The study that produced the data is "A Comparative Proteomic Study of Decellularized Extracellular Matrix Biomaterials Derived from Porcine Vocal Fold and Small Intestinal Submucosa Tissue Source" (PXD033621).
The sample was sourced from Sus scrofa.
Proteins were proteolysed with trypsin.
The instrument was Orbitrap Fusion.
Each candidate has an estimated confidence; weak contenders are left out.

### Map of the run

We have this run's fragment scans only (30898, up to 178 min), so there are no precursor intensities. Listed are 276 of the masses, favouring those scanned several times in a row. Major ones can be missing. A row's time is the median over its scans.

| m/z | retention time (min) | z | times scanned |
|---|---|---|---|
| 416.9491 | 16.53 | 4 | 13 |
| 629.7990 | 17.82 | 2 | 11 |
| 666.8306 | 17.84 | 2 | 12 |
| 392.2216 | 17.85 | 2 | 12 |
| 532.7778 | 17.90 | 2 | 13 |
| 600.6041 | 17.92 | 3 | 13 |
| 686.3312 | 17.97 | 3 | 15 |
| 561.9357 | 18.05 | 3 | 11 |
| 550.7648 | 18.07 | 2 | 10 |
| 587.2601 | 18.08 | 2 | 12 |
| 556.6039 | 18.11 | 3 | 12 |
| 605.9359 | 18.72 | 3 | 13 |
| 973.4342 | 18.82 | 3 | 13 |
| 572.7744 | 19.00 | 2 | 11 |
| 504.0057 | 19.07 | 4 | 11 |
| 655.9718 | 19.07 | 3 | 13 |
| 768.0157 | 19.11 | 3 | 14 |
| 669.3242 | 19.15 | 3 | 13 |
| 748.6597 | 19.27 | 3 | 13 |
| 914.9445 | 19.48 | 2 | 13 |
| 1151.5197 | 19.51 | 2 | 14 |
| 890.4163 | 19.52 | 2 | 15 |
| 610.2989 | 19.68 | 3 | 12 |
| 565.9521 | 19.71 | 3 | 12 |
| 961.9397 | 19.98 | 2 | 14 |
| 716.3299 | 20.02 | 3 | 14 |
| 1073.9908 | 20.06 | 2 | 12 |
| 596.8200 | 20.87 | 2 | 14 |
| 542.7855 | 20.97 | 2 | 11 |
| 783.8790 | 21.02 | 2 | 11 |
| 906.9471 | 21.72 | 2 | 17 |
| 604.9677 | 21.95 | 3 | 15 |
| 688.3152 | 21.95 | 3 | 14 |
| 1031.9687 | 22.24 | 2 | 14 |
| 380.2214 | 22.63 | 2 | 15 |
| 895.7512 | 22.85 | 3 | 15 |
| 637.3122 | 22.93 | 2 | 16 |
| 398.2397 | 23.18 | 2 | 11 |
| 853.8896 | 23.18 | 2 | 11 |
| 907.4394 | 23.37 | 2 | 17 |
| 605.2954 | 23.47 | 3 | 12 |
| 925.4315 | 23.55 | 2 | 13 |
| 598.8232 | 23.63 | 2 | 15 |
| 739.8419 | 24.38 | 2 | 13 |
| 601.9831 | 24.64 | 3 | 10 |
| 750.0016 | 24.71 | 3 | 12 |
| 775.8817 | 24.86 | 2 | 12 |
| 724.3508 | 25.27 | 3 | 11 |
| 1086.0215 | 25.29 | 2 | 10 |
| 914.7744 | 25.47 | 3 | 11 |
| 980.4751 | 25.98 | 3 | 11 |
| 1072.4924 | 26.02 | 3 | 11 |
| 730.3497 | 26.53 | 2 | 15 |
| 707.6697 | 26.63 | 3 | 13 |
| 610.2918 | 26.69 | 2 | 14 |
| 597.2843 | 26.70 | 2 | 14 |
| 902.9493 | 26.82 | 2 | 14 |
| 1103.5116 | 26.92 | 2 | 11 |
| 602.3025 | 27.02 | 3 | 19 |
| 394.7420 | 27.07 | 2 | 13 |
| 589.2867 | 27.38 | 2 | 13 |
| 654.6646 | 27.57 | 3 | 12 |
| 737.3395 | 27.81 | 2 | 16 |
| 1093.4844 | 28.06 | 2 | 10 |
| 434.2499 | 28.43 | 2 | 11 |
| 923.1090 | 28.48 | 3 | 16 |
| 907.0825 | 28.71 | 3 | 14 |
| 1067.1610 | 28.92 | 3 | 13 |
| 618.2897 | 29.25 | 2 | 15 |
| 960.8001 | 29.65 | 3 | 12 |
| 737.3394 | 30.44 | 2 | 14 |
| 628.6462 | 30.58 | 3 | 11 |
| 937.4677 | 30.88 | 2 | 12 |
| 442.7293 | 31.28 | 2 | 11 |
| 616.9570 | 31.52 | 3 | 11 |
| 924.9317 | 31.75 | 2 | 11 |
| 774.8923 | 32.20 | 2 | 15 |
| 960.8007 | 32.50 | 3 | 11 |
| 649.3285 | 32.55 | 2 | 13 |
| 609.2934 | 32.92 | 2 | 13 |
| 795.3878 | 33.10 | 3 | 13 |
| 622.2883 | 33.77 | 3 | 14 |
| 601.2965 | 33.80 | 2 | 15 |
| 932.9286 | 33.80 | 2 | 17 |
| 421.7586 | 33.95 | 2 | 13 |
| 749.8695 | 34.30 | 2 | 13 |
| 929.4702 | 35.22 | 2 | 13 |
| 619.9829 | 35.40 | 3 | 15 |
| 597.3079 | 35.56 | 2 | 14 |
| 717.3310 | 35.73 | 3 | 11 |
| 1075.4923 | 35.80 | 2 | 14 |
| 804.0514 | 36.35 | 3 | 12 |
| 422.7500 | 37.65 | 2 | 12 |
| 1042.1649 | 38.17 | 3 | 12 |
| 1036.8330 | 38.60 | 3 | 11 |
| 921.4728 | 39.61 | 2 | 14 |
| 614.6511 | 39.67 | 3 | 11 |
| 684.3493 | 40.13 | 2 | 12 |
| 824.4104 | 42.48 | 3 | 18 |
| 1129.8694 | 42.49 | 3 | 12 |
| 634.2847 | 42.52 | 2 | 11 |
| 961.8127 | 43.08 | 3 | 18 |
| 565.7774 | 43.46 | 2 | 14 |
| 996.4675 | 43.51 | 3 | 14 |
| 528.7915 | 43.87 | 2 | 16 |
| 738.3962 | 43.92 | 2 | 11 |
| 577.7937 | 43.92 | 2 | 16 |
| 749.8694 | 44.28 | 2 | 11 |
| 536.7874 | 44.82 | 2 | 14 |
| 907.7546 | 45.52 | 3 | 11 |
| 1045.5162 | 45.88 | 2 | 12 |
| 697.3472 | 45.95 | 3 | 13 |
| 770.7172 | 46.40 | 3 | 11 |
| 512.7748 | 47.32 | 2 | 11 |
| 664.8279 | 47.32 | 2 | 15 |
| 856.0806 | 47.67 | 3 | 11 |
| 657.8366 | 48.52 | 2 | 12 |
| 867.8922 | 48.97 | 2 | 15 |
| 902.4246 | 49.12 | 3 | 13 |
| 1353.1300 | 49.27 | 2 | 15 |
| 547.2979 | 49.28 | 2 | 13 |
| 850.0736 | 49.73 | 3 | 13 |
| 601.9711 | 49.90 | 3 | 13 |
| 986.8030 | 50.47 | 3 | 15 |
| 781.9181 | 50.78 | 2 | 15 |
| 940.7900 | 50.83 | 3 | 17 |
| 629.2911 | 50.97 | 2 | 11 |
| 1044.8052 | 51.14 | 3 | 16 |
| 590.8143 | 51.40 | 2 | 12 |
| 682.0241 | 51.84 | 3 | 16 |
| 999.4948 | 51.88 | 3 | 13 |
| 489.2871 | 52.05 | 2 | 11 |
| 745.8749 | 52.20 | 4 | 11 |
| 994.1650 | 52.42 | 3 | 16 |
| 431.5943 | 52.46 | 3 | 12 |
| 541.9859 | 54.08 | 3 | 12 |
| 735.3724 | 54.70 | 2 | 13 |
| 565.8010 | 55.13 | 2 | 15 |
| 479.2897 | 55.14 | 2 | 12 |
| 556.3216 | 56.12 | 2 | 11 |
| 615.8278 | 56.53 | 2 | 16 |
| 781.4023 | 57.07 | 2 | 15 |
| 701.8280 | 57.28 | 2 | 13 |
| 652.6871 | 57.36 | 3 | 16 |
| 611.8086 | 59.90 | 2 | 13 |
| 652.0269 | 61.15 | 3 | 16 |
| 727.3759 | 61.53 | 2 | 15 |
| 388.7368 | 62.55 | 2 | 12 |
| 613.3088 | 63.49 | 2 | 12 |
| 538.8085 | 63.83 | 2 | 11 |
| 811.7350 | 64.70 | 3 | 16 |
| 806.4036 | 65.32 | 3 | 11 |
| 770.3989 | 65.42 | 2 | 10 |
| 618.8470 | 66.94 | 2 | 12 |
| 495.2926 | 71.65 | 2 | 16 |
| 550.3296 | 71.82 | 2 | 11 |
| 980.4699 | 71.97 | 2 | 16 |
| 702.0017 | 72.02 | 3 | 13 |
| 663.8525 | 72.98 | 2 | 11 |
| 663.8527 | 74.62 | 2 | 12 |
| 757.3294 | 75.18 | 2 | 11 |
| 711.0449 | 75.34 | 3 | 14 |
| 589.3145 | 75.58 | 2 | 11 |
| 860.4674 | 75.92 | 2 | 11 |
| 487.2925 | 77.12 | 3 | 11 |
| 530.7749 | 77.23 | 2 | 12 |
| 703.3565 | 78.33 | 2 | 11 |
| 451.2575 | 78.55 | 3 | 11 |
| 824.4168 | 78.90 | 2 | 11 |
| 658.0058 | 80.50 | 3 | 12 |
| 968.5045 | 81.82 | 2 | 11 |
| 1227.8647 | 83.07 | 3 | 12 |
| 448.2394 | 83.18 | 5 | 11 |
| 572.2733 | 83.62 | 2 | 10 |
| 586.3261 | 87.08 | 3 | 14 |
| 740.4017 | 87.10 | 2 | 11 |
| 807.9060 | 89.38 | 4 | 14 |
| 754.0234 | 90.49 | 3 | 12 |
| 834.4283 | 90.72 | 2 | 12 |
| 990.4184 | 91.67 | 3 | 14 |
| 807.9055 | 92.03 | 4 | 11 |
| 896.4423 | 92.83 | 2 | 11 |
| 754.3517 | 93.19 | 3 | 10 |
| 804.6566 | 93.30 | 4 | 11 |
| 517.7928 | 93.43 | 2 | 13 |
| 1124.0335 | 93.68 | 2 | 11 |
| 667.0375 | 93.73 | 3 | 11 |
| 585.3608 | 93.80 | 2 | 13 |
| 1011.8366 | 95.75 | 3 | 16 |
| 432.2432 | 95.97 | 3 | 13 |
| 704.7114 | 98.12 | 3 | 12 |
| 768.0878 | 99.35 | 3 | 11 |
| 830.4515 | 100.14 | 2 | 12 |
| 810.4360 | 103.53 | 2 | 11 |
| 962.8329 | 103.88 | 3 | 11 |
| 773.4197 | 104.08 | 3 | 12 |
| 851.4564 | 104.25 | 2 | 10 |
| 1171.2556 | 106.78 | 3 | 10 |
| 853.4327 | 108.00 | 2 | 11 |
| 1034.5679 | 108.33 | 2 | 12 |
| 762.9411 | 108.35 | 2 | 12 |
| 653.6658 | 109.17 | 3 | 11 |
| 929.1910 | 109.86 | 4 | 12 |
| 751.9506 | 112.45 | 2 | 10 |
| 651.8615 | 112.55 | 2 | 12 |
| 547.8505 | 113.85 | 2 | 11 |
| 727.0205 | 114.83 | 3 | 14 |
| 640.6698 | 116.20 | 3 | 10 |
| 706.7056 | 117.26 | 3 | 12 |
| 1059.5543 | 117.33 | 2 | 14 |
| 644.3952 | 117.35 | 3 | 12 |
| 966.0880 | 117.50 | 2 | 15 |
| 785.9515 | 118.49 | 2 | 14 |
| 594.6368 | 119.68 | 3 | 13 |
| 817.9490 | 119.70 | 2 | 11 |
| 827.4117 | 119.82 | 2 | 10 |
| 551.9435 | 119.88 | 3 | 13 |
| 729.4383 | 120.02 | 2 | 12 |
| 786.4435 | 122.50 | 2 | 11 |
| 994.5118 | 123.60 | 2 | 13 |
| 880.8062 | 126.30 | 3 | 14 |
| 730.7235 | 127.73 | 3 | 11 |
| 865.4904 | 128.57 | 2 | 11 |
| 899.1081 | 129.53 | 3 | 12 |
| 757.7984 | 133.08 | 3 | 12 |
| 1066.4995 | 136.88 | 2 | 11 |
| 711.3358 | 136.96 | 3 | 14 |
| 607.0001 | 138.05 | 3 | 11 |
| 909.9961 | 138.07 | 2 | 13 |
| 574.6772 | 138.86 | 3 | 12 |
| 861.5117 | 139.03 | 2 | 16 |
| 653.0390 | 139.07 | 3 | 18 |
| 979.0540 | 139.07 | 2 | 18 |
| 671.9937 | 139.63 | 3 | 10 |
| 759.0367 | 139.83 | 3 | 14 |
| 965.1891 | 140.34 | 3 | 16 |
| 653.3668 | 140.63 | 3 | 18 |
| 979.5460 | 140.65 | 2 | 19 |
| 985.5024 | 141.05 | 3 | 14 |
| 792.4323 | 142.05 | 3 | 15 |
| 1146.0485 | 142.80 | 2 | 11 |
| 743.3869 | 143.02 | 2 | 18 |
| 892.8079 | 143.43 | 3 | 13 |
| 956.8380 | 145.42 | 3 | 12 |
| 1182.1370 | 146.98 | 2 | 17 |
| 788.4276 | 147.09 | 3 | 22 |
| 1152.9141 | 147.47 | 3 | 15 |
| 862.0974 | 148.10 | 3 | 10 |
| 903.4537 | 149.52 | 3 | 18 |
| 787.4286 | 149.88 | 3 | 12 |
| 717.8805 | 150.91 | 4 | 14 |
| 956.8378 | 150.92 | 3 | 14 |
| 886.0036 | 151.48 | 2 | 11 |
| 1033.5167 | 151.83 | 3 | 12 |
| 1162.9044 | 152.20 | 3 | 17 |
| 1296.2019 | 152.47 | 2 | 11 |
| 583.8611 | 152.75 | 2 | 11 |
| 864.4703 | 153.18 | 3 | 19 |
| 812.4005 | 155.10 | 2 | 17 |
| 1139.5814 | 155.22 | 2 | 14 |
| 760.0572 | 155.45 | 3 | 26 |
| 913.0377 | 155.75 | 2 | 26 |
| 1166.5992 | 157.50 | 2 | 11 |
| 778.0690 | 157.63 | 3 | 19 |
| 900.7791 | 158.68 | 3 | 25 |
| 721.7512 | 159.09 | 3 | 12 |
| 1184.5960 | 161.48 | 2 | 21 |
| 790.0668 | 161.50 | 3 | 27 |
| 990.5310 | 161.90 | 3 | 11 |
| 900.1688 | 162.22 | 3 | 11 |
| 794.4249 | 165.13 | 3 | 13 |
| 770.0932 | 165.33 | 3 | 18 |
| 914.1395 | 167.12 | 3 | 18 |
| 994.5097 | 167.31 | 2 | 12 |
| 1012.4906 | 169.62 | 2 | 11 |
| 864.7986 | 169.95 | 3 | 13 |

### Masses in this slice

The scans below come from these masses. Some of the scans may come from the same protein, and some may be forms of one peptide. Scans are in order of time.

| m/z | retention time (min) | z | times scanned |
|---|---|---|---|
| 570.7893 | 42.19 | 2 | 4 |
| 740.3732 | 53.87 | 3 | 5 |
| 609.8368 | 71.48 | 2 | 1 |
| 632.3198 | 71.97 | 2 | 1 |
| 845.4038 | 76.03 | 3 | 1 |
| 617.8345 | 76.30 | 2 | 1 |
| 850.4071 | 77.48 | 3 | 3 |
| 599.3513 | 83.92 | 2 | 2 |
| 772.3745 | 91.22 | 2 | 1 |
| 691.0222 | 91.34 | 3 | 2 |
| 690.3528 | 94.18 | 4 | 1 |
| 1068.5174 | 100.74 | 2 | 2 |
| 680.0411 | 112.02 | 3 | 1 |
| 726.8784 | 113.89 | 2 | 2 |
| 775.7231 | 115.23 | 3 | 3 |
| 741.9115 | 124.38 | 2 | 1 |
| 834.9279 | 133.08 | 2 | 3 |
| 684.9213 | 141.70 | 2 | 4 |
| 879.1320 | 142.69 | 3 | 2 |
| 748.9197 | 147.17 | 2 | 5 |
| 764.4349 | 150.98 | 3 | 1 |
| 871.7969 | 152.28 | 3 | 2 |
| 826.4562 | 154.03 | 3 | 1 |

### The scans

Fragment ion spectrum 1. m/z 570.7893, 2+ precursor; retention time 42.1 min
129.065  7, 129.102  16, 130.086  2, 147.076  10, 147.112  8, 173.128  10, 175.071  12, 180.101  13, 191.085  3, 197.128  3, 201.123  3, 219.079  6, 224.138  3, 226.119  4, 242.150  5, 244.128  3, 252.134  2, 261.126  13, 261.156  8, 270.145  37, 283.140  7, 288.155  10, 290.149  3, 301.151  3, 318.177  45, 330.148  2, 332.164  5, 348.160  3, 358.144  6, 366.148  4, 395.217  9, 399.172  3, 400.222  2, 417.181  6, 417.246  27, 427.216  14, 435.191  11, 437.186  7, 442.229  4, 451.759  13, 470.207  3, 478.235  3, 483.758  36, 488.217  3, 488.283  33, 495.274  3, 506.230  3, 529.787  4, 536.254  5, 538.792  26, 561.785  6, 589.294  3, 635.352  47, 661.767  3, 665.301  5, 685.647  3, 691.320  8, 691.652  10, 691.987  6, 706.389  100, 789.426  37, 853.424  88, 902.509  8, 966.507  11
Peak labels: {"y1 +K": 147.112, "y2 +N": 261.156, "y3 +G": 318.177, "y4 +V": 417.246, "y5 +A": 488.283, "y6 +F": 635.352, "y7 +A": 706.389, "y8 +M(ox)": 853.424, "y8++": 427.216, "y9 +I": 966.507, "y9++": 483.758, "b2 +SS": 175.071, "b3 +I": 288.155, "b4 +M(ox)": 435.191, "b5 +A": 506.230, "y1-H2O": 129.102, "y1-NH3": 130.086, "y2-NH3": 244.128, "y3-NH3": 301.151, "y4-NH3": 400.222, "y8-CH4SO": 789.426, "y8-CH4SO++": 395.217, "y9-CH4SO": 902.509, "y9-CH4SO++": 451.759, "b3-H2O": 270.145, "b4-H2O": 417.181, "b5-CH4SO": 442.229, "b5-H2O": 488.217, "a2": 147.076, "a5": 478.235, "p-CH4SO++": 538.792, "p-H2O++": 561.785, "int SI-CO": 173.128, "int M(ox)A-CO": 191.085, "int SI": 201.123, "int M(ox)A": 219.079, "int IM(ox)": 261.126, "int AFA": 290.149, "int SIM(ox)-H2O": 330.148, "int IM(ox)A": 332.164, "int SIM(ox)": 348.160, "int M(ox)AF": 366.148, "int M(ox)AFA": 437.186}
Sequence: SSIM(ox)AFAVGNK
Match confidence: 99%
From: Collagen alpha-3(VI) chain (COL6A3, A0A8D0XST9)

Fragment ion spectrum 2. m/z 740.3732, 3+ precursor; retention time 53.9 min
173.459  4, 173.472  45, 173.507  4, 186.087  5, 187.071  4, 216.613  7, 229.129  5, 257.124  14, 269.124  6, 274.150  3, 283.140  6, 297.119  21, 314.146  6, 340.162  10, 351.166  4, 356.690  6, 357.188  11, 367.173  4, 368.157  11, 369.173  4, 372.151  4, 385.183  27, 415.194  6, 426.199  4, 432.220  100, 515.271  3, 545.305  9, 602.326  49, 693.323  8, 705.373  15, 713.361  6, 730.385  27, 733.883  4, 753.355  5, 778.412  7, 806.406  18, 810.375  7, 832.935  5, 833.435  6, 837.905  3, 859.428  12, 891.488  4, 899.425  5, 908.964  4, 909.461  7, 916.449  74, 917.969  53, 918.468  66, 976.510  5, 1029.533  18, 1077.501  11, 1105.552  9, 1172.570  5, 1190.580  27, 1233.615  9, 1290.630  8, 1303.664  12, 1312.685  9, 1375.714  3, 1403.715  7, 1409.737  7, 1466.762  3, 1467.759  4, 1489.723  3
Peak labels: {"y4": 432.220, "y4++": 216.613, "y5 +I": 545.305, "y6 +G": 602.326, "y7 +Q": 730.385, "y8 +E": 859.428, "y9 +G": 916.449, "y10 +I": 1029.533, "y10++": 515.271, "y13 +P(ox)GL": 1312.685, "y14 +P": 1409.737, "y14++": 705.373, "y15 +G": 1466.762, "y15++": 733.883, "y17++ +PT": 832.935, "y19++ +P(ox)G": 917.969, "b3 +GAQ": 257.124, "b4 +G": 314.146, "b5 +A": 385.183, "b9": 753.355, "b10 +G": 810.375, "b13 +PP(ox)G": 1077.501, "b14 +L": 1190.580, "b15 +I": 1303.664, "b17 +GE": 1489.723, "y4-NH3": 415.194, "y7-NH3": 713.361, "y7-H2O++": 356.690, "y9-NH3": 899.425, "y19-H2O++": 908.964, "y19-NH3++": 909.461, "b4-NH3": 297.119, "b5-H2O": 367.173, "b5-NH3": 368.157, "b14-H2O": 1172.570, "a3": 229.129, "a5": 357.188, "int QG": 186.087, "int GE": 187.071, "int GEQG": 372.151, "int P(ox)GPTG": 426.199, "y17++ isotope": 833.435, "y19++ isotope": 918.468, "y15 isotope": 1467.759}
Sequence: GAQGAP(ox)GPTGPP(ox)GLIGEQGIP(ox)GSR
Match confidence: 70%
Could also be: something unlisted [30%]
From: a variant or close relative of Collagen alpha-3(VI) chain (COL6A3, A0A8D0XST9), if the peptide is right

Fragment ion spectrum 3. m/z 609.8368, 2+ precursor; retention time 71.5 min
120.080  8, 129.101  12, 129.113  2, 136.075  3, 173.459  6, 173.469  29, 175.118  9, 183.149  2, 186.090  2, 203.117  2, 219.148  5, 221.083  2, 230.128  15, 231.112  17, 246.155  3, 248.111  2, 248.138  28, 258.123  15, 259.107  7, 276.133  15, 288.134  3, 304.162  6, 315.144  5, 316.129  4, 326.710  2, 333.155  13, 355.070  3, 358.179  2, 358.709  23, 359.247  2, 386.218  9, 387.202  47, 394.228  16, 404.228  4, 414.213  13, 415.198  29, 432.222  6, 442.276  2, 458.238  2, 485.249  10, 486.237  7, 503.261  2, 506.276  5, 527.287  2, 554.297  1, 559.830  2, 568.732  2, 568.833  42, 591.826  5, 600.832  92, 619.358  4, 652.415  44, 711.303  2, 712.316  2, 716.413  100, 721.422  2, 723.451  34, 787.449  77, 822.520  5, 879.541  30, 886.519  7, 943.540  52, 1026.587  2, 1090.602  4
Peak labels: {"y1 +R": 175.118, "y2 +A": 246.155, "y4 +M(ox)I": 506.276, "y5 +L": 619.358, "y6 +P": 716.413, "y6++": 358.709, "y7 +A": 787.449, "y7++": 394.228, "y8 +V": 886.519, "y9 +G": 943.540, "y10 +F": 1090.602, "b2 +QF": 276.133, "b3 +G": 333.155, "b4 +V": 432.222, "b5 +A": 503.261, "y4-CH4SO": 442.276, "y6-CH4SO": 652.415, "y6-CH4SO++": 326.710, "y7-CH4SO": 723.451, "y8-CH4SO": 822.520, "y9-CH4SO": 879.541, "b2-H2O": 258.123, "b2-NH3": 259.107, "b3-H2O": 315.144, "b3-NH3": 316.129, "b4-H2O": 414.213, "b4-NH3": 415.198, "b5-H2O": 485.249, "b5-NH3": 486.237, "a2": 248.138, "a4": 404.228, "p-H2O++": 600.832, "int PLM(ox)": 358.179, "imm F": 120.080, "imm R": 129.113}
Sequence: QFGVAPLM(ox)IAR
Match confidence: 99%
From: a variant or close relative of Collagen alpha-3(VI) chain (COL6A3, A0A8D0XST9)

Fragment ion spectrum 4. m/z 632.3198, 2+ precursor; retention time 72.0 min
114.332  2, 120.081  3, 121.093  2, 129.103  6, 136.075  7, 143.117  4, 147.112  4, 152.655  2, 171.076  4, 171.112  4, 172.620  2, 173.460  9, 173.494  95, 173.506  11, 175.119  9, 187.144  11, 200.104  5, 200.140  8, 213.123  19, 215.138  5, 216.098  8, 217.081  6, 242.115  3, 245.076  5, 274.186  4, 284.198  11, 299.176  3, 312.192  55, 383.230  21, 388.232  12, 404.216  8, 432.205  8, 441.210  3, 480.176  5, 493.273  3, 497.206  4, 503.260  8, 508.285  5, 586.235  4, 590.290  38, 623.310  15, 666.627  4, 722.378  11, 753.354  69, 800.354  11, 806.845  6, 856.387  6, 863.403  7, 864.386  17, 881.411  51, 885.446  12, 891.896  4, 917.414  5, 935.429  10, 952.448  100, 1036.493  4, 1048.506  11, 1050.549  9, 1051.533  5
Peak labels: {"y1 +R": 175.119, "y2 +V": 274.186, "y3 +N": 388.232, "y4 +D": 503.260, "y5 +S": 590.290, "y6 +Y": 753.354, "y7 +Q": 881.411, "y7++": 441.210, "y8 +A": 952.448, "y9 +V": 1051.533, "b2 +(fo)-IA": 213.123, "b3 +V": 312.192, "b4 +A": 383.230, "y7-H2O": 863.403, "y7-NH3": 864.386, "y7-H2O++": 432.205, "y8-NH3": 935.429, "b5-H2O": 493.273, "a3": 284.198, "p-H2O++": 623.310, "int AV-CO": 143.117, "int AV": 171.112, "int AQ": 200.104, "int YSDN": 480.176, "imm Y": 136.075}
Sequence: (fo)-IAVAQYSDNVR
Match confidence: 90%
From: Collagen alpha-3(VI) chain (COL6A3, A0A8D0XST9)

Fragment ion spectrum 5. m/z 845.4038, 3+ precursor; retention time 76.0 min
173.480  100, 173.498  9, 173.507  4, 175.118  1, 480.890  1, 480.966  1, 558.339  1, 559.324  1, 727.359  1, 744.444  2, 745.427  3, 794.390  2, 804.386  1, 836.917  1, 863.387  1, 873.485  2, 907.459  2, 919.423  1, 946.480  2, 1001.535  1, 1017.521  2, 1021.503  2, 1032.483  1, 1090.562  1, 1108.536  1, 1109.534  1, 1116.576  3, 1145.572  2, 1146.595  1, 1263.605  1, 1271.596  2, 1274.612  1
Peak labels: {"y1 +R": 175.118, "y5": 559.324, "y7 +SV": 745.427, "y8 +Q": 873.485, "y9 +Q": 1001.535, "y10 +D": 1116.576, "y11 +M(ox)": 1263.605, "b6": 794.390, "b7 +L": 907.459, "b8 +N": 1021.503, "b9 +S": 1108.536, "b10 +Y": 1271.596, "b9 isotope": 1109.534}
Sequence: TRPEFYLNSYM(ox)DQQSVVN(deam)AVR
Match confidence: 60%
Could also be: TRPEFYLNSYM(ox)DQQ(deam)SVVNAVR [25%]; something unlisted [15%]
From: Collagen alpha-3(VI) chain (COL6A3, A0A8D0XST9)

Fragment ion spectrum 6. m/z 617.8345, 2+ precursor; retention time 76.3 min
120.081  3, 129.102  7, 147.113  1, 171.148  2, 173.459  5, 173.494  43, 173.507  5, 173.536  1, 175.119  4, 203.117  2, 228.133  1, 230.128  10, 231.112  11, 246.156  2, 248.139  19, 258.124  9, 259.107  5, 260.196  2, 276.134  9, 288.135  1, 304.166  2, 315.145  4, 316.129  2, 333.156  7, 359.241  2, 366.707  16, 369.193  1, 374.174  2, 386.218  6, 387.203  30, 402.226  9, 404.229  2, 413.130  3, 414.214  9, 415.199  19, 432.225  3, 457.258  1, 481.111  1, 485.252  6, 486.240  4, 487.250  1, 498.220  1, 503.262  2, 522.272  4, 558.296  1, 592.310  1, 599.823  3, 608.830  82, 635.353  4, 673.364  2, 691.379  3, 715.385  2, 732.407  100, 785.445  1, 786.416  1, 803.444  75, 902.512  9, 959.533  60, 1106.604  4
Against scan 3, the neutral mass is about 16.00 Da heavier. Shared peaks include that scan's b2, b3, b4, b5, y1 and y2. Moved by the same mass, divided by the ion's charge: scan 3's y4 to 522.272, y5 to 635.353, y6 to 732.407, y6++ to 366.707, y7 to 803.444.
Peak labels: {"y1 +R": 175.119, "y2 +A": 246.156, "y3 +I": 359.241, "y4 +M(diox)": 522.272, "y5 +L": 635.353, "y6 +P": 732.407, "y6++": 366.707, "y7 +A": 803.444, "y7++": 402.226, "y8 +V": 902.512, "y9 +G": 959.533, "y10 +F": 1106.604, "b2 +QF": 276.134, "b3 +G": 333.156, "b4 +V": 432.225, "b5 +A": 503.262, "y6-NH3": 715.385, "y7-NH3": 786.416, "b2-H2O": 258.124, "b2-NH3": 259.107, "b3-H2O": 315.145, "b3-NH3": 316.129, "b4-H2O": 414.214, "b4-NH3": 415.199, "b5-H2O": 485.252, "b5-NH3": 486.240, "a2": 248.139, "a4": 404.229, "p-H2O++": 608.830, "int GVA": 228.133, "int FGV": 304.166, "int PLM(diox)": 374.174, "int PLM(diox)IA": 558.296, "imm F": 120.081}
Sequence: QFGVAPLM(diox)IAR
Match confidence: 90%
From: a variant or close relative of Collagen alpha-3(VI) chain (COL6A3, A0A8D0XST9)

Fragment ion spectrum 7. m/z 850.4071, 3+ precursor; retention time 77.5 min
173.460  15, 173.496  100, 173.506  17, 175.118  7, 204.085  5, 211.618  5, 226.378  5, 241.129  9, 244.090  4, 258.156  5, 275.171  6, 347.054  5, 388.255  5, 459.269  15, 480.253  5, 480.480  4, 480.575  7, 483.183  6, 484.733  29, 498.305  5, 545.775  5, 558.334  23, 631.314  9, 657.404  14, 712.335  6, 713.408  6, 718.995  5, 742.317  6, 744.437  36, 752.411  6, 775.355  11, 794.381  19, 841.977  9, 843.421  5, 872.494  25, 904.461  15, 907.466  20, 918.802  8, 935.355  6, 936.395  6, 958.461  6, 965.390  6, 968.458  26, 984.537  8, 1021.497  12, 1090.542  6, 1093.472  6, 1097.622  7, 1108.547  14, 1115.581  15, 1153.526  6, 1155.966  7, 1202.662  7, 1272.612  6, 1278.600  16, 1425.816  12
Peak labels: no ion series assigned
Sequence: not identified

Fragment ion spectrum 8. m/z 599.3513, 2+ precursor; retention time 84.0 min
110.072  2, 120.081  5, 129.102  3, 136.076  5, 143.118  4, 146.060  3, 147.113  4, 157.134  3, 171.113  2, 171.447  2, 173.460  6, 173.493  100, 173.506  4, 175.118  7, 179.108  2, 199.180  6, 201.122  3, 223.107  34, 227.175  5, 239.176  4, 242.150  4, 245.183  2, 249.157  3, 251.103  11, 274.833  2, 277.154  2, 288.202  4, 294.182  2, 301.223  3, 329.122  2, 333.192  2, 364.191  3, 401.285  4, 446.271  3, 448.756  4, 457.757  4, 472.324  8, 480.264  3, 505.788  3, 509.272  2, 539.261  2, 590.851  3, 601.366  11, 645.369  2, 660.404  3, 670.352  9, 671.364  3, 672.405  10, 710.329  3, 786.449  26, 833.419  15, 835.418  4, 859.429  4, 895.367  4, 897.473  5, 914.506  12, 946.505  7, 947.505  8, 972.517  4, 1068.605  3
Peak labels: {"y1 +R": 175.118, "y2 +L": 288.202, "y3 +L": 401.285, "y4 +A": 472.324, "y5 +E": 601.366, "y6 +A": 672.405, "y7 +N": 786.449, "y8 +Q": 914.506, "y8++": 457.757, "b2 +LG": 171.113, "y8-NH3": 897.473, "y8-H2O++": 448.756, "y9-NH3++": 505.788, "b5-NH3": 509.272, "a2": 143.118}
Sequence: LGLQNAEALLR
Match confidence: 99%
From: RNA-binding protein RO60 (A0A8D1PEN9)

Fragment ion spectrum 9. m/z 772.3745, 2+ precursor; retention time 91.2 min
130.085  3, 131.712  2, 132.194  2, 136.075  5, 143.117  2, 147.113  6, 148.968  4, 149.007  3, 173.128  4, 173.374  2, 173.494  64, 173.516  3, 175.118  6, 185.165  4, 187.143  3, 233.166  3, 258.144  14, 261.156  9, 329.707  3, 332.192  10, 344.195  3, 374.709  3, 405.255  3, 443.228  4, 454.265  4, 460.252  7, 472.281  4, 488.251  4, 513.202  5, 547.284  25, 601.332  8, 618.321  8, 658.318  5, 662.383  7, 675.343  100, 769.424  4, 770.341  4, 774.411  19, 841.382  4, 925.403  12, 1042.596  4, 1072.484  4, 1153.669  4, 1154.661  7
Peak labels: {"y1 +K": 147.113, "y2 +N": 261.156, "y3 +A": 332.192, "y4 +Q": 460.252, "y5 +S": 547.284, "y6 +A": 618.321, "y7 +G": 675.343, "y8 +V": 774.411, "y9 +C(triox)": 925.403, "y10 +F": 1072.484, "b3 +SGI": 258.144, "b5 +LT": 472.281, "b7 +FC(triox)": 770.341, "y1-NH3": 130.085, "y4-NH3": 443.228, "y7-NH3": 658.318, "b5-H2O": 454.265, "b6-H2O": 601.332, "int LTFC(triox)": 513.202}
Sequence: SGILTFC(triox)VGASQANK
Match confidence: 90%
From: Collagen alpha-3(VI) chain (COL6A3, A0A8D0XST9)

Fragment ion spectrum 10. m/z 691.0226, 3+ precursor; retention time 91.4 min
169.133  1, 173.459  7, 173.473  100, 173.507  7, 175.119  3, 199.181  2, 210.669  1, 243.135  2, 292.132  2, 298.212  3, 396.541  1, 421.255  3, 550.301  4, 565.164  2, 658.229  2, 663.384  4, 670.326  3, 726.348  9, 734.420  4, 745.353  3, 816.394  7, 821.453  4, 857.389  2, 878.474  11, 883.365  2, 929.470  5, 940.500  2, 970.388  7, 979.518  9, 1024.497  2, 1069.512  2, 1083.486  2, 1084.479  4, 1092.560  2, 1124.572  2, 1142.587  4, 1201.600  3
Peak labels: {"y1 +R": 175.119, "y3 +FV": 421.255, "y4 +E": 550.301, "y5 +L": 663.384, "y6 +A": 734.420, "y7 +S": 821.453, "y8 +G": 878.474, "y9 +T": 979.518, "y10 +Y": 1142.587, "b2 +M(diox)K": 292.132, "b7": 745.353, "b8 +A": 816.394, "b9 +L": 929.470, "y10-H2O": 1124.572}
Sequence: M(diox)KPLDGAALYTGSALEFVR
Match confidence: 85%
Could also be: something unlisted [15%]
From: Collagen alpha-3(VI) chain (COL6A3, A0A8D0XST9)

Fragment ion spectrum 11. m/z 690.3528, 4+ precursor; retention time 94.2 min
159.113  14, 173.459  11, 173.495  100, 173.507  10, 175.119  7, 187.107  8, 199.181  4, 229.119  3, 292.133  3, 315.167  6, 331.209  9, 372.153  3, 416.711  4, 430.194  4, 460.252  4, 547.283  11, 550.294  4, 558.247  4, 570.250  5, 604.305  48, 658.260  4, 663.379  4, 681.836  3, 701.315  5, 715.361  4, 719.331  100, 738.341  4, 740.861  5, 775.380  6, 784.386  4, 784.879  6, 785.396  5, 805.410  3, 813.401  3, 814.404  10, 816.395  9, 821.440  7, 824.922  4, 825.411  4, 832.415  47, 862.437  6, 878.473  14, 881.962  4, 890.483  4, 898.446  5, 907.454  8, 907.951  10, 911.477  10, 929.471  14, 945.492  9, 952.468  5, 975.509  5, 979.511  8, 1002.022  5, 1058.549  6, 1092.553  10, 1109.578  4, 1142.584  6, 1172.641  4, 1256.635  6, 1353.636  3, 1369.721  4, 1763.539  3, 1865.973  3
Peak labels: {"y1 +R": 175.119, "y3 +GV": 331.209, "y4 +E": 460.252, "y5 +S": 547.283, "y6 +G": 604.305, "y7 +D": 719.331, "y8 +I": 832.415, "y8++": 416.711, "y9 +L": 945.492, "y10 +F": 1092.553, "y19++": 1002.022, "b2 +SV": 187.107, "b3 +Q": 315.167, "b4 +N(deam)": 430.194, "b6 +GA": 558.247, "b10": 952.468, "b16++": 784.386, "b18++ +VF": 907.454, "y7-H2O": 701.315, "y8-H2O": 814.404, "b8-H2O": 738.341, "b16-H2O++": 775.380, "b17-H2O++": 824.922, "b17-NH3++": 825.411, "b18-H2O++": 898.446, "a2": 159.113, "int ID": 229.119, "int QN(deam)GA": 372.153, "b18++ isotope": 907.951}
Sequence: SVQN(deam)GAPTPVSGEKDVVFLIDGSEGVR
Match confidence: 98%
From: Collagen alpha-3(VI) chain (COL6A3, A0A8D0XST9)

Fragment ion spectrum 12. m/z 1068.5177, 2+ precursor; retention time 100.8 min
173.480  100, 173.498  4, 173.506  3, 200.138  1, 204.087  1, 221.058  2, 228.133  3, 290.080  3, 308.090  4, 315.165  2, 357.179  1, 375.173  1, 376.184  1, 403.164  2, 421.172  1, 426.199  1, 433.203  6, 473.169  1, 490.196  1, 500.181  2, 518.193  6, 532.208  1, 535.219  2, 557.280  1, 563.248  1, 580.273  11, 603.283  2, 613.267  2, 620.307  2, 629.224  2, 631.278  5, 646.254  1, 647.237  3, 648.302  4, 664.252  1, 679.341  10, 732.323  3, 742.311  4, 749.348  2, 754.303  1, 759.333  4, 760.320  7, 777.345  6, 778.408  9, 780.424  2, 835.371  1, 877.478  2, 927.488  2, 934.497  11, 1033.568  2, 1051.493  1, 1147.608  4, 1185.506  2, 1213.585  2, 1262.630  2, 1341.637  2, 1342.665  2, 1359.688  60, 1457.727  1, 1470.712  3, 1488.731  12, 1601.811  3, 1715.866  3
Peak labels: {"y3 +NDK": 376.184, "y4 +G": 433.203, "y5 +F": 580.273, "y6 +V": 679.341, "y7 +V": 778.408, "y8 +V": 877.478, "y9 +G": 934.497, "y10 +V": 1033.568, "y11 +N": 1147.608, "y12 +D": 1262.630, "y13 +P": 1359.688, "y14 +E": 1488.731, "y15 +L": 1601.811, "y16 +N": 1715.866, "b2 +GM(diox)": 221.058, "b3 +S": 308.090, "b4 +L": 421.172, "b5 +N": 535.219, "b6 +L": 648.302, "b7 +E": 777.345, "y5-NH3": 563.248, "y13-NH3": 1342.665, "y14-H2O": 1470.712, "b3-H2O": 290.080, "b4-H2O": 403.164, "b5-NH3": 518.193, "b6-NH3": 631.278, "b7-H2O": 759.333, "b7-NH3": 760.320, "b11-NH3": 1185.506, "a6": 620.307, "a7": 749.348, "int LN-CO": 200.138, "int LN": 228.133, "int SLN": 315.165, "int NLE": 357.179, "int PDNV": 426.199}
Sequence: GM(diox)SLNLEPDNVGVVVFGNDK
Match confidence: 85%
Could also be: something unlisted [15%]
From: ATP synthase F(1) complex subunit alpha, mitochondrial (ATP5F1A, P80021)

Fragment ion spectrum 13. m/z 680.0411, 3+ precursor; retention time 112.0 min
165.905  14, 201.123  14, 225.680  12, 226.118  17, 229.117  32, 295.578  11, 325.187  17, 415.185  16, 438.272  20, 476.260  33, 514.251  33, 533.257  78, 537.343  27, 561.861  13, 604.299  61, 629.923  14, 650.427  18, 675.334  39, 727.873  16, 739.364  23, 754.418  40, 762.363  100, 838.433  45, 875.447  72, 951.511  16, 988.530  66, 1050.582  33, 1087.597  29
Peak labels: {"y5": 533.257, "y6 +A": 604.299, "y7 +A": 675.334, "y8 +S": 762.363, "y9 +I": 875.447, "y10 +L": 988.530, "y11 +V": 1087.597, "b2 +VE": 229.117, "b4 +EG": 415.185, "b5 +V": 514.251, "b7 +PQ": 739.364, "b8 +V": 838.433, "b9 +L": 951.511, "b10 +V": 1050.582, "y15-NH3++": 754.418, "a2": 201.123, "int PQ": 226.118, "int VPQ": 325.187, "int PQVL": 438.272, "int PQVLV": 537.343, "int PQVLVL": 650.427}
Sequence: VEEGVPQVLVLISAAPSSDK
Match confidence: 99%
From: Collagen alpha-3(VI) chain (COL6A3, A0A8D0XST9)

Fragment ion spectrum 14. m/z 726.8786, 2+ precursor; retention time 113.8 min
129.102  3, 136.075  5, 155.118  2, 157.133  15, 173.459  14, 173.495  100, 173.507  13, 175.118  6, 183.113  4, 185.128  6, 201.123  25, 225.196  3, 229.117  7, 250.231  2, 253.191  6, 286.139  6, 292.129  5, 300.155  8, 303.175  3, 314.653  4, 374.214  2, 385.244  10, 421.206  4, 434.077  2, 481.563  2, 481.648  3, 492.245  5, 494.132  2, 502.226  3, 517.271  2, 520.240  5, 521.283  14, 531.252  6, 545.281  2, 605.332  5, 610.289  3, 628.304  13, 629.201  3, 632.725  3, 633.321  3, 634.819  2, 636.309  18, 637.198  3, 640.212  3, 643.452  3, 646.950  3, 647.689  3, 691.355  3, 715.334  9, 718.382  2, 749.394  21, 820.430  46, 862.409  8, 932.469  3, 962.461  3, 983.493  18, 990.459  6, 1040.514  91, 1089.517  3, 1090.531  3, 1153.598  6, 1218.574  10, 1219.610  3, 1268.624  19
Peak labels: {"y1 +R": 175.118, "y2 +Q": 303.175, "y3 +A": 374.214, "y4 +F": 521.283, "y5 +D": 636.309, "y6 +L": 749.394, "y7 +A": 820.430, "y8 +Y": 983.493, "y8++": 492.245, "y9 +G": 1040.514, "y10 +L": 1153.598, "y11 +N(deam)": 1268.624, "y11++": 634.819, "y12++ +L": 691.355, "b2 +AL": 185.128, "b3 +N(deam)": 300.155, "b6 +LGY": 633.321, "b9 +ALD": 932.469, "a2": 157.133, "a6": 605.332, "int LN(deam)-CO": 201.123, "int LN(deam)": 229.117, "int N(deam)LG": 286.139, "int GYA": 292.129, "imm Y": 136.075}
Sequence: ALN(deam)LGYALDFAQR
Match confidence: 99%
From: Collagen alpha-3(VI) chain (COL6A3, A0A8D0XST9)

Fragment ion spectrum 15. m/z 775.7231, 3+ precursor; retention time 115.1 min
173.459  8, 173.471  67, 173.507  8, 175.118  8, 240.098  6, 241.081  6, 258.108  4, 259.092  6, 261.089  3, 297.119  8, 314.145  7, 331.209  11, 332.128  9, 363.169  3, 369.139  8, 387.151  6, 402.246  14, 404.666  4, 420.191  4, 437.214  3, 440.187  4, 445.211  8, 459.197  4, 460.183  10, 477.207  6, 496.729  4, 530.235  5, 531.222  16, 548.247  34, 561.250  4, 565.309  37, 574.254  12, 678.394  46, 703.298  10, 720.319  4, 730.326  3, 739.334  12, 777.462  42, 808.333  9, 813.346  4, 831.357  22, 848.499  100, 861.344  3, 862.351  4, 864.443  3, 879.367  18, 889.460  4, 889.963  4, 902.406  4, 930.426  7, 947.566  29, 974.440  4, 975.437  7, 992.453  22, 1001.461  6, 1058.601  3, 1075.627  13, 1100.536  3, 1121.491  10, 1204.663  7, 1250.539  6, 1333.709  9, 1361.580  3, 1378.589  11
Peak labels: {"y1 +R": 175.118, "y3 +GV": 331.209, "y4 +A": 402.246, "y5 +Y": 565.309, "y6 +I": 678.394, "y7 +V": 777.462, "y8 +A": 848.499, "y9 +V": 947.566, "y10 +Q": 1075.627, "y11 +E": 1204.663, "y12 +E": 1333.709, "y16++": 889.460, "b3 +QGQ": 314.145, "b4 +Y": 477.207, "b5 +A": 548.247, "b7 +PM(diox)": 808.333, "b8 +A": 879.367, "b9 +I": 992.453, "b10 +E": 1121.491, "b11 +E": 1250.539, "b12 +Q": 1378.589, "y10-NH3": 1058.601, "b3-NH3": 297.119, "b4-H2O": 459.197, "b4-NH3": 460.183, "b5-H2O": 530.235, "b5-NH3": 531.222, "b9-H2O": 974.440, "int EQ-H2O": 240.098, "int EE-H2O": 241.081, "int EQ": 258.108, "int EE": 259.092, "int PM(diox)": 261.089, "int APM(diox)": 332.128, "int EEQ-H2O": 369.139, "int EEQ": 387.151, "int GQYA": 420.191, "int PM(diox)AI": 445.211, "int PM(diox)AIE": 574.254, "int PM(diox)AIEE": 703.298, "y16++ isotope": 889.963}
Sequence: QGQYAPM(diox)AIEEQVAVIYAGVR
Match confidence: 90%
From: ATP synthase F(1) complex subunit alpha, mitochondrial (ATP5F1A, P80021)

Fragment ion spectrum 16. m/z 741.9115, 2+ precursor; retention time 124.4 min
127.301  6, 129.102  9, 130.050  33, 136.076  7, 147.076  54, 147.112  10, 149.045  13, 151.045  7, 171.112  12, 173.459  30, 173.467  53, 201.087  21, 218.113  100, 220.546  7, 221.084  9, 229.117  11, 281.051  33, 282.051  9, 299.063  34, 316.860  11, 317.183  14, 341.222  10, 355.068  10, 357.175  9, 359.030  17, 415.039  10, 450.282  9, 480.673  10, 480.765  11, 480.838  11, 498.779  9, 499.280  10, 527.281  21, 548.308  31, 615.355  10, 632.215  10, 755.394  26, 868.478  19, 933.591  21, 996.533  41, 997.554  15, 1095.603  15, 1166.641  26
Peak labels: {"y1 +Q": 147.076, "y2 +A": 218.113, "y3 +V": 317.183, "b2 +LD": 229.117, "b5 +IGQ": 527.281, "b7 +DL": 755.394, "b8 +I": 868.478, "b9 +Q": 996.533, "b10 +V": 1095.603, "b11 +A": 1166.641, "y1-NH3": 130.050, "y2-NH3": 201.087, "int IG": 171.112, "int QDL": 357.175}
Sequence: LDIGQDLIQVAVAQ
Match confidence: 99%
From: Collagen alpha-3(VI) chain (COL6A3, A0A8D0XST9)

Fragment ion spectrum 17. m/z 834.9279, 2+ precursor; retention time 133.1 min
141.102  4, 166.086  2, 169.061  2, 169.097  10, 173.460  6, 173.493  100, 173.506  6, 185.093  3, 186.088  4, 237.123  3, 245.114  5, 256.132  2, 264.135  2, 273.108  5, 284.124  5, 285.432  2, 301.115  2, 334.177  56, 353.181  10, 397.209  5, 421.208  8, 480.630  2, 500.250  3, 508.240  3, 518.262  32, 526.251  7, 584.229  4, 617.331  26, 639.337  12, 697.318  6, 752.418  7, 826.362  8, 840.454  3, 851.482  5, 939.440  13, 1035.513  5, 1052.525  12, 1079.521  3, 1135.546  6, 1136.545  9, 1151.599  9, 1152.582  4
Peak labels: {"y1 +F": 166.086, "y2 +A": 237.123, "y3 +P": 334.177, "y4 +S": 421.208, "y5 +P": 518.262, "y6 +V": 617.331, "b2 +NA": 186.088, "b3 +D": 301.115, "b6 +PGE": 584.229, "b7 +L": 697.318, "b8 +E": 826.362, "b9 +L": 939.440, "b10 +I": 1052.525, "b11 +V": 1151.599, "y5-H2O": 500.250, "b2-NH3": 169.061, "b10-NH3": 1035.513, "int PA-CO": 141.102, "int PA": 169.097, "int PS": 185.093, "int SPA": 256.132, "int ADP": 284.124, "int PSPA": 353.181, "int PGEL": 397.209, "int PGELE": 526.251, "int PGELEL": 639.337}
Sequence: NADPGELELIVPSPAF
Match confidence: 99%
From: Collagen alpha-3(VI) chain (COL6A3, A0A8D0XST9)

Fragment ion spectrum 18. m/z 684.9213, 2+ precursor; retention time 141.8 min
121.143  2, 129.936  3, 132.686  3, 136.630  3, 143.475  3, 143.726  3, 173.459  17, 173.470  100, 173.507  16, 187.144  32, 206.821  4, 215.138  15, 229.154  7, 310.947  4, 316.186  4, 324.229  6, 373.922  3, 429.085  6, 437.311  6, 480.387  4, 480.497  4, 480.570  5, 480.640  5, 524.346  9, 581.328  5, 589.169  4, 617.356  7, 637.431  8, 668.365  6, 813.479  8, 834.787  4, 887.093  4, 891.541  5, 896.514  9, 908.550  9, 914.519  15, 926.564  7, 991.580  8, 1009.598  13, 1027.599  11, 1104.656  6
Peak labels: {"y2 +IP": 229.154, "b2 +TI": 215.138, "b3 +T": 316.186, "b6 +TTV": 617.356, "b9 +SPL": 914.519, "b10 +L": 1027.599, "y3-H2O": 324.229, "y4-H2O": 437.311, "b9-H2O": 896.514, "b10-H2O": 1009.598, "a2": 187.144}
Sequence: TITTTVSPLLLIP
Match confidence: 99%
From: Uncharacterized protein (A0A4X1U2L4)

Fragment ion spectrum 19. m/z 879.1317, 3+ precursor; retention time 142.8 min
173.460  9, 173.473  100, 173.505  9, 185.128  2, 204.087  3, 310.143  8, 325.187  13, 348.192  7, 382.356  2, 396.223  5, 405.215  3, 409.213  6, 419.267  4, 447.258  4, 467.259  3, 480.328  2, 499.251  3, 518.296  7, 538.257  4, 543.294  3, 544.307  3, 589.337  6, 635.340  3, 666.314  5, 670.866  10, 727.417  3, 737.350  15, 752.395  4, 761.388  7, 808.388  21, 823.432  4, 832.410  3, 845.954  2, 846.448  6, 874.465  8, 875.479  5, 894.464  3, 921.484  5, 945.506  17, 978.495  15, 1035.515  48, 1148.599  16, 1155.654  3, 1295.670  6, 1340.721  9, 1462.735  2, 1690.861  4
Peak labels: {"y2 +M(diox)K": 310.143, "y3 +V": 409.213, "y4 +E": 538.257, "y5 +Q": 666.314, "y6 +A": 737.350, "y7 +A": 808.388, "y8 +L": 921.484, "y9 +G": 978.495, "y10 +G": 1035.515, "y11 +I": 1148.599, "y12 +F": 1295.670, "y16": 1690.861, "y16++": 845.954, "b2 +LA": 185.128, "b3 +Y": 348.192, "b4 +V": 447.258, "b5 +A": 518.296, "b6 +A": 589.337, "b8 +GD": 761.388, "b9 +L": 874.465, "b10 +A": 945.506, "b12 +PI": 1155.654, "b14 +NA": 1340.721, "y14-H2O": 1462.735, "a4": 419.267, "int PIN": 325.187, "int APIN": 396.223, "int AYVA": 405.215, "int PINAF": 543.294}
Sequence: LAYVAAGDLAPINAFIGGLAAQEVM(diox)K
Match confidence: 90%
From: Ubiquitin-like modifier-activating enzyme 1 (UBA1, A0A5K1U589)

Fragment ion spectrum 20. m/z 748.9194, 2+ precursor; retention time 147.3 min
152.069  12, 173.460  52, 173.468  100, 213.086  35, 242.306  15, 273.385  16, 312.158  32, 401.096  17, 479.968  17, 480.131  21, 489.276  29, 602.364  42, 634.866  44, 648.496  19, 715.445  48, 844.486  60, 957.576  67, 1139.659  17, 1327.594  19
Peak labels: {"y4": 489.276, "y5 +I": 602.364, "y6 +L": 715.445, "y7 +E": 844.486, "y8 +L": 957.576, "y11++ +PDV": 634.866, "int PD": 213.086, "int PDV": 312.158}
Sequence: DLPDVLELISQVR
Match confidence: 99%
From: Signal recognition particle subunit SRP68 (SRP68, F1RW08)

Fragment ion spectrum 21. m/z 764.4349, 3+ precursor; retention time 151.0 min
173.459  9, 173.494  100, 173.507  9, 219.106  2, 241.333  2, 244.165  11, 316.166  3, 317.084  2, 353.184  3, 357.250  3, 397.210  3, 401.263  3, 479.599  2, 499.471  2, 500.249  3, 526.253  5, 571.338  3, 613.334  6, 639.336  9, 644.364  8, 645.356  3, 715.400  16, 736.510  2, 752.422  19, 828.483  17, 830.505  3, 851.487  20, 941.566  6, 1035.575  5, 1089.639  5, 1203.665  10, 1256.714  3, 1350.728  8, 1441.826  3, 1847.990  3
Peak labels: {"y2 +PK": 244.165, "y3 +L": 357.250, "y6 +AES": 644.364, "y7 +A": 715.400, "y8 +L": 828.483, "y9 +I": 941.566, "y12 +PAF": 1256.714, "b4": 397.210, "b5 +E": 526.253, "b6 +L": 639.336, "b7 +I": 752.422, "b8 +V": 851.487, "b10 +PS": 1035.575, "b12 +PA": 1203.665, "b13 +F": 1350.728, "y11-H2O++": 571.338, "int PAF": 316.166, "int PSPA": 353.184, "int PSPAF": 500.249, "int PSPAFI": 613.334}
Sequence: PGELELIVPSPAFILAAESLPK
Match confidence: 99%
From: Collagen alpha-3(VI) chain (COL6A3, A0A8D0XST9)

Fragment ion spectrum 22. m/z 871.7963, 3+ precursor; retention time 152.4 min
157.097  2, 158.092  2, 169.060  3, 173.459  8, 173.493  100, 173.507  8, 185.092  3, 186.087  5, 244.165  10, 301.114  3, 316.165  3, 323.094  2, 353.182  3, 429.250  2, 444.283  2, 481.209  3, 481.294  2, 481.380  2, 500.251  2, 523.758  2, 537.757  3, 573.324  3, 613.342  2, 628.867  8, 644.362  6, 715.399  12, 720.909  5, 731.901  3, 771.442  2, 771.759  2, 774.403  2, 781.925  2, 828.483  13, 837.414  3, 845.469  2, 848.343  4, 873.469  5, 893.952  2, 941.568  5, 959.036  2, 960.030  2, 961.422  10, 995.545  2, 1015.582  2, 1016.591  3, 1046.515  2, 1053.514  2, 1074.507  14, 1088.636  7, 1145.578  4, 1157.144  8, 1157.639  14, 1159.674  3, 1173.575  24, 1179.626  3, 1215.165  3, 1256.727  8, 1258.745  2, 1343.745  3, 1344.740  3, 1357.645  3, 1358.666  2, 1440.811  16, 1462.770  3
Relative to scan 21, this peptide measures about 322.08 Da heavier. Shared peaks include that scan's y2, y6, y7, y8, y9 and y12. Shifted by that mass: scan 21's b5 to 848.343 (b8 here), b6 to 961.422 (b9 here), b7 to 1074.507 (b10 here), b8 to 1173.575 (b11 here).
Peak labels: {"y2 +PK": 244.165, "y4 +SL": 444.283, "y5 +E": 573.324, "y6 +A": 644.362, "y7 +A": 715.399, "y8 +L": 828.483, "y9 +I": 941.568, "y10 +F": 1088.636, "y11 +A": 1159.674, "y12 +P": 1256.727, "y12++": 628.867, "y14 +PS": 1440.811, "y14++": 720.909, "y18++": 959.036, "y19++ +L": 1015.582, "y22++ +PGE": 1157.144, "y22+++": 771.759, "b2 +NA": 186.087, "b3 +D": 301.114, "b8": 848.343, "b9 +L": 961.422, "b10 +I": 1074.507, "b11 +V": 1173.575, "b2-NH3": 169.060, "a2": 158.092, "a10": 1046.515, "a11": 1145.578, "int PS-CO": 157.097, "int PS": 185.092, "int PAF": 316.165, "int PSPA": 353.182, "int PAFI": 429.250, "int PSPAF": 500.251, "y22++ isotope": 1157.639}
Sequence: NADPGELELIVPSPAFILAAESLPK + a sodium ion in place of a proton (+21.982 Da) (site open)
Match confidence: 90%
From: Collagen alpha-3(VI) chain (COL6A3, A0A8D0XST9)

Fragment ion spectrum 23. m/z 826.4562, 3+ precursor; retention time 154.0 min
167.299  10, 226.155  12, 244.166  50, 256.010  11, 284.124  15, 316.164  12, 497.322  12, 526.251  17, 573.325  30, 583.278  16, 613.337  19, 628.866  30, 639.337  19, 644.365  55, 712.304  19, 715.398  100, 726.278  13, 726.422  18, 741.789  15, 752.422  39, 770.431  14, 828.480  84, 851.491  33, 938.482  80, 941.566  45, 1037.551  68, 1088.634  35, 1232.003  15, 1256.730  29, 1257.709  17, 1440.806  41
Compared with scan 21, this peptide measures about 186.06 Da heavier. Recurring here: that scan's y2, y6, y7, y8, y9 and y12. Moved by the same mass: that scan's b4 to 583.278 (b6 here), b5 to 712.304 (b7 here), b7 to 938.482 (b9 here), b8 to 1037.551 (b10 here).
Peak labels: {"y2 +PK": 244.166, "y5 +ESL": 573.325, "y6 +A": 644.365, "y7 +A": 715.398, "y8 +L": 828.480, "y9 +I": 941.566, "y10 +F": 1088.634, "y12 +PA": 1256.730, "y12++": 628.866, "y14 +PS": 1440.806, "b3 +ADP": 284.124, "b6 +GEL": 583.278, "b7 +E": 712.304, "b9 +LI": 938.482, "b10 +V": 1037.551, "y2-H2O": 226.155, "int PAF": 316.164, "int PGELE": 526.251, "int PSPAFI": 613.337, "int PGELEL": 639.337}
Sequence: ADPGELELIVPSPAFILAAESLPK
Match confidence: 99%
From: Collagen alpha-3(VI) chain (COL6A3, A0A8D0XST9)

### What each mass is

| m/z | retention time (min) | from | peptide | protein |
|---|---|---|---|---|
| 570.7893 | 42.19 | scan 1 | SSIM(ox)AFAVGNK | COL6A3 |
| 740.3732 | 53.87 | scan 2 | GAQGAP(ox)GPTGPP(ox)GLIGEQGIP(ox)GSR (uncertain) | a variant or close relative of COL6A3, if the peptide is right |
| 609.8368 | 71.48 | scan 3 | QFGVAPLM(ox)IAR | a variant or close relative of COL6A3 |
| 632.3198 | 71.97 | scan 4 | (fo)-IAVAQYSDNVR | COL6A3 |
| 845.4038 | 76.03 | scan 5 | TRPEFYLNSYM(ox)DQQSVVN(deam)AVR (site uncertain) | COL6A3 |
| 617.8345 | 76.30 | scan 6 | QFGVAPLM(diox)IAR | a variant or close relative of COL6A3 |
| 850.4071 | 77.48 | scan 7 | unknown | - |
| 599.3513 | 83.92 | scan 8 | LGLQNAEALLR | RNA-binding protein RO60 (A0A8D1PEN9) |
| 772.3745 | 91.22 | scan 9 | SGILTFC(triox)VGASQANK | COL6A3 |
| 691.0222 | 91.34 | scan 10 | M(diox)KPLDGAALYTGSALEFVR | COL6A3 |
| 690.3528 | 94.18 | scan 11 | SVQN(deam)GAPTPVSGEKDVVFLIDGSEGVR | COL6A3 |
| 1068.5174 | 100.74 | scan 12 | GM(diox)SLNLEPDNVGVVVFGNDK | ATP5F1A |
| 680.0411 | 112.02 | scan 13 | VEEGVPQVLVLISAAPSSDK | COL6A3 |
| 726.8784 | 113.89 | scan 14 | ALN(deam)LGYALDFAQR | COL6A3 |
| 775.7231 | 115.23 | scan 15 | QGQYAPM(diox)AIEEQVAVIYAGVR | ATP5F1A |
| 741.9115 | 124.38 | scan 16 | LDIGQDLIQVAVAQ | COL6A3 |
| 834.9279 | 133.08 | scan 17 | NADPGELELIVPSPAF | COL6A3 |
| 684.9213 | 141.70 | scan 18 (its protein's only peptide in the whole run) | TITTTVSPLLLIP | Uncharacterized protein (A0A4X1U2L4) (rests on one peptide) |
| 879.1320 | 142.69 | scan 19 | LAYVAAGDLAPINAFIGGLAAQEVM(diox)K | UBA1 |
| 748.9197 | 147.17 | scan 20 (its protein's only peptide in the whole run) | DLPDVLELISQVR | SRP68 (rests on one peptide) |
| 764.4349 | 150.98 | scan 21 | PGELELIVPSPAFILAAESLPK | COL6A3 |
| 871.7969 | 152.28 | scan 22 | NADPGELELIVPSPAFILAAESLPK plus a sodium ion in place of a proton (+21.982 Da), site not determined | COL6A3 |
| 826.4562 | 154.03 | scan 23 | ADPGELELIVPSPAFILAAESLPK | COL6A3 |

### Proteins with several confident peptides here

- Scans 1, 3, 4, 5, 6, 9, 10, 11, 13, 14, 16, 17, 21, 22 and 23: 14 peptides of Collagen alpha-3(VI) chain (COL6A3, A0A8D0XST9) or of its close relatives. Scan 2 may belong here too.
- Scans 12 and 15: 2 peptides of ATP synthase F(1) complex subunit alpha, mitochondrial (ATP5F1A, P80021). These scans cover residues 104-123 and 473-493 of its 553 residues.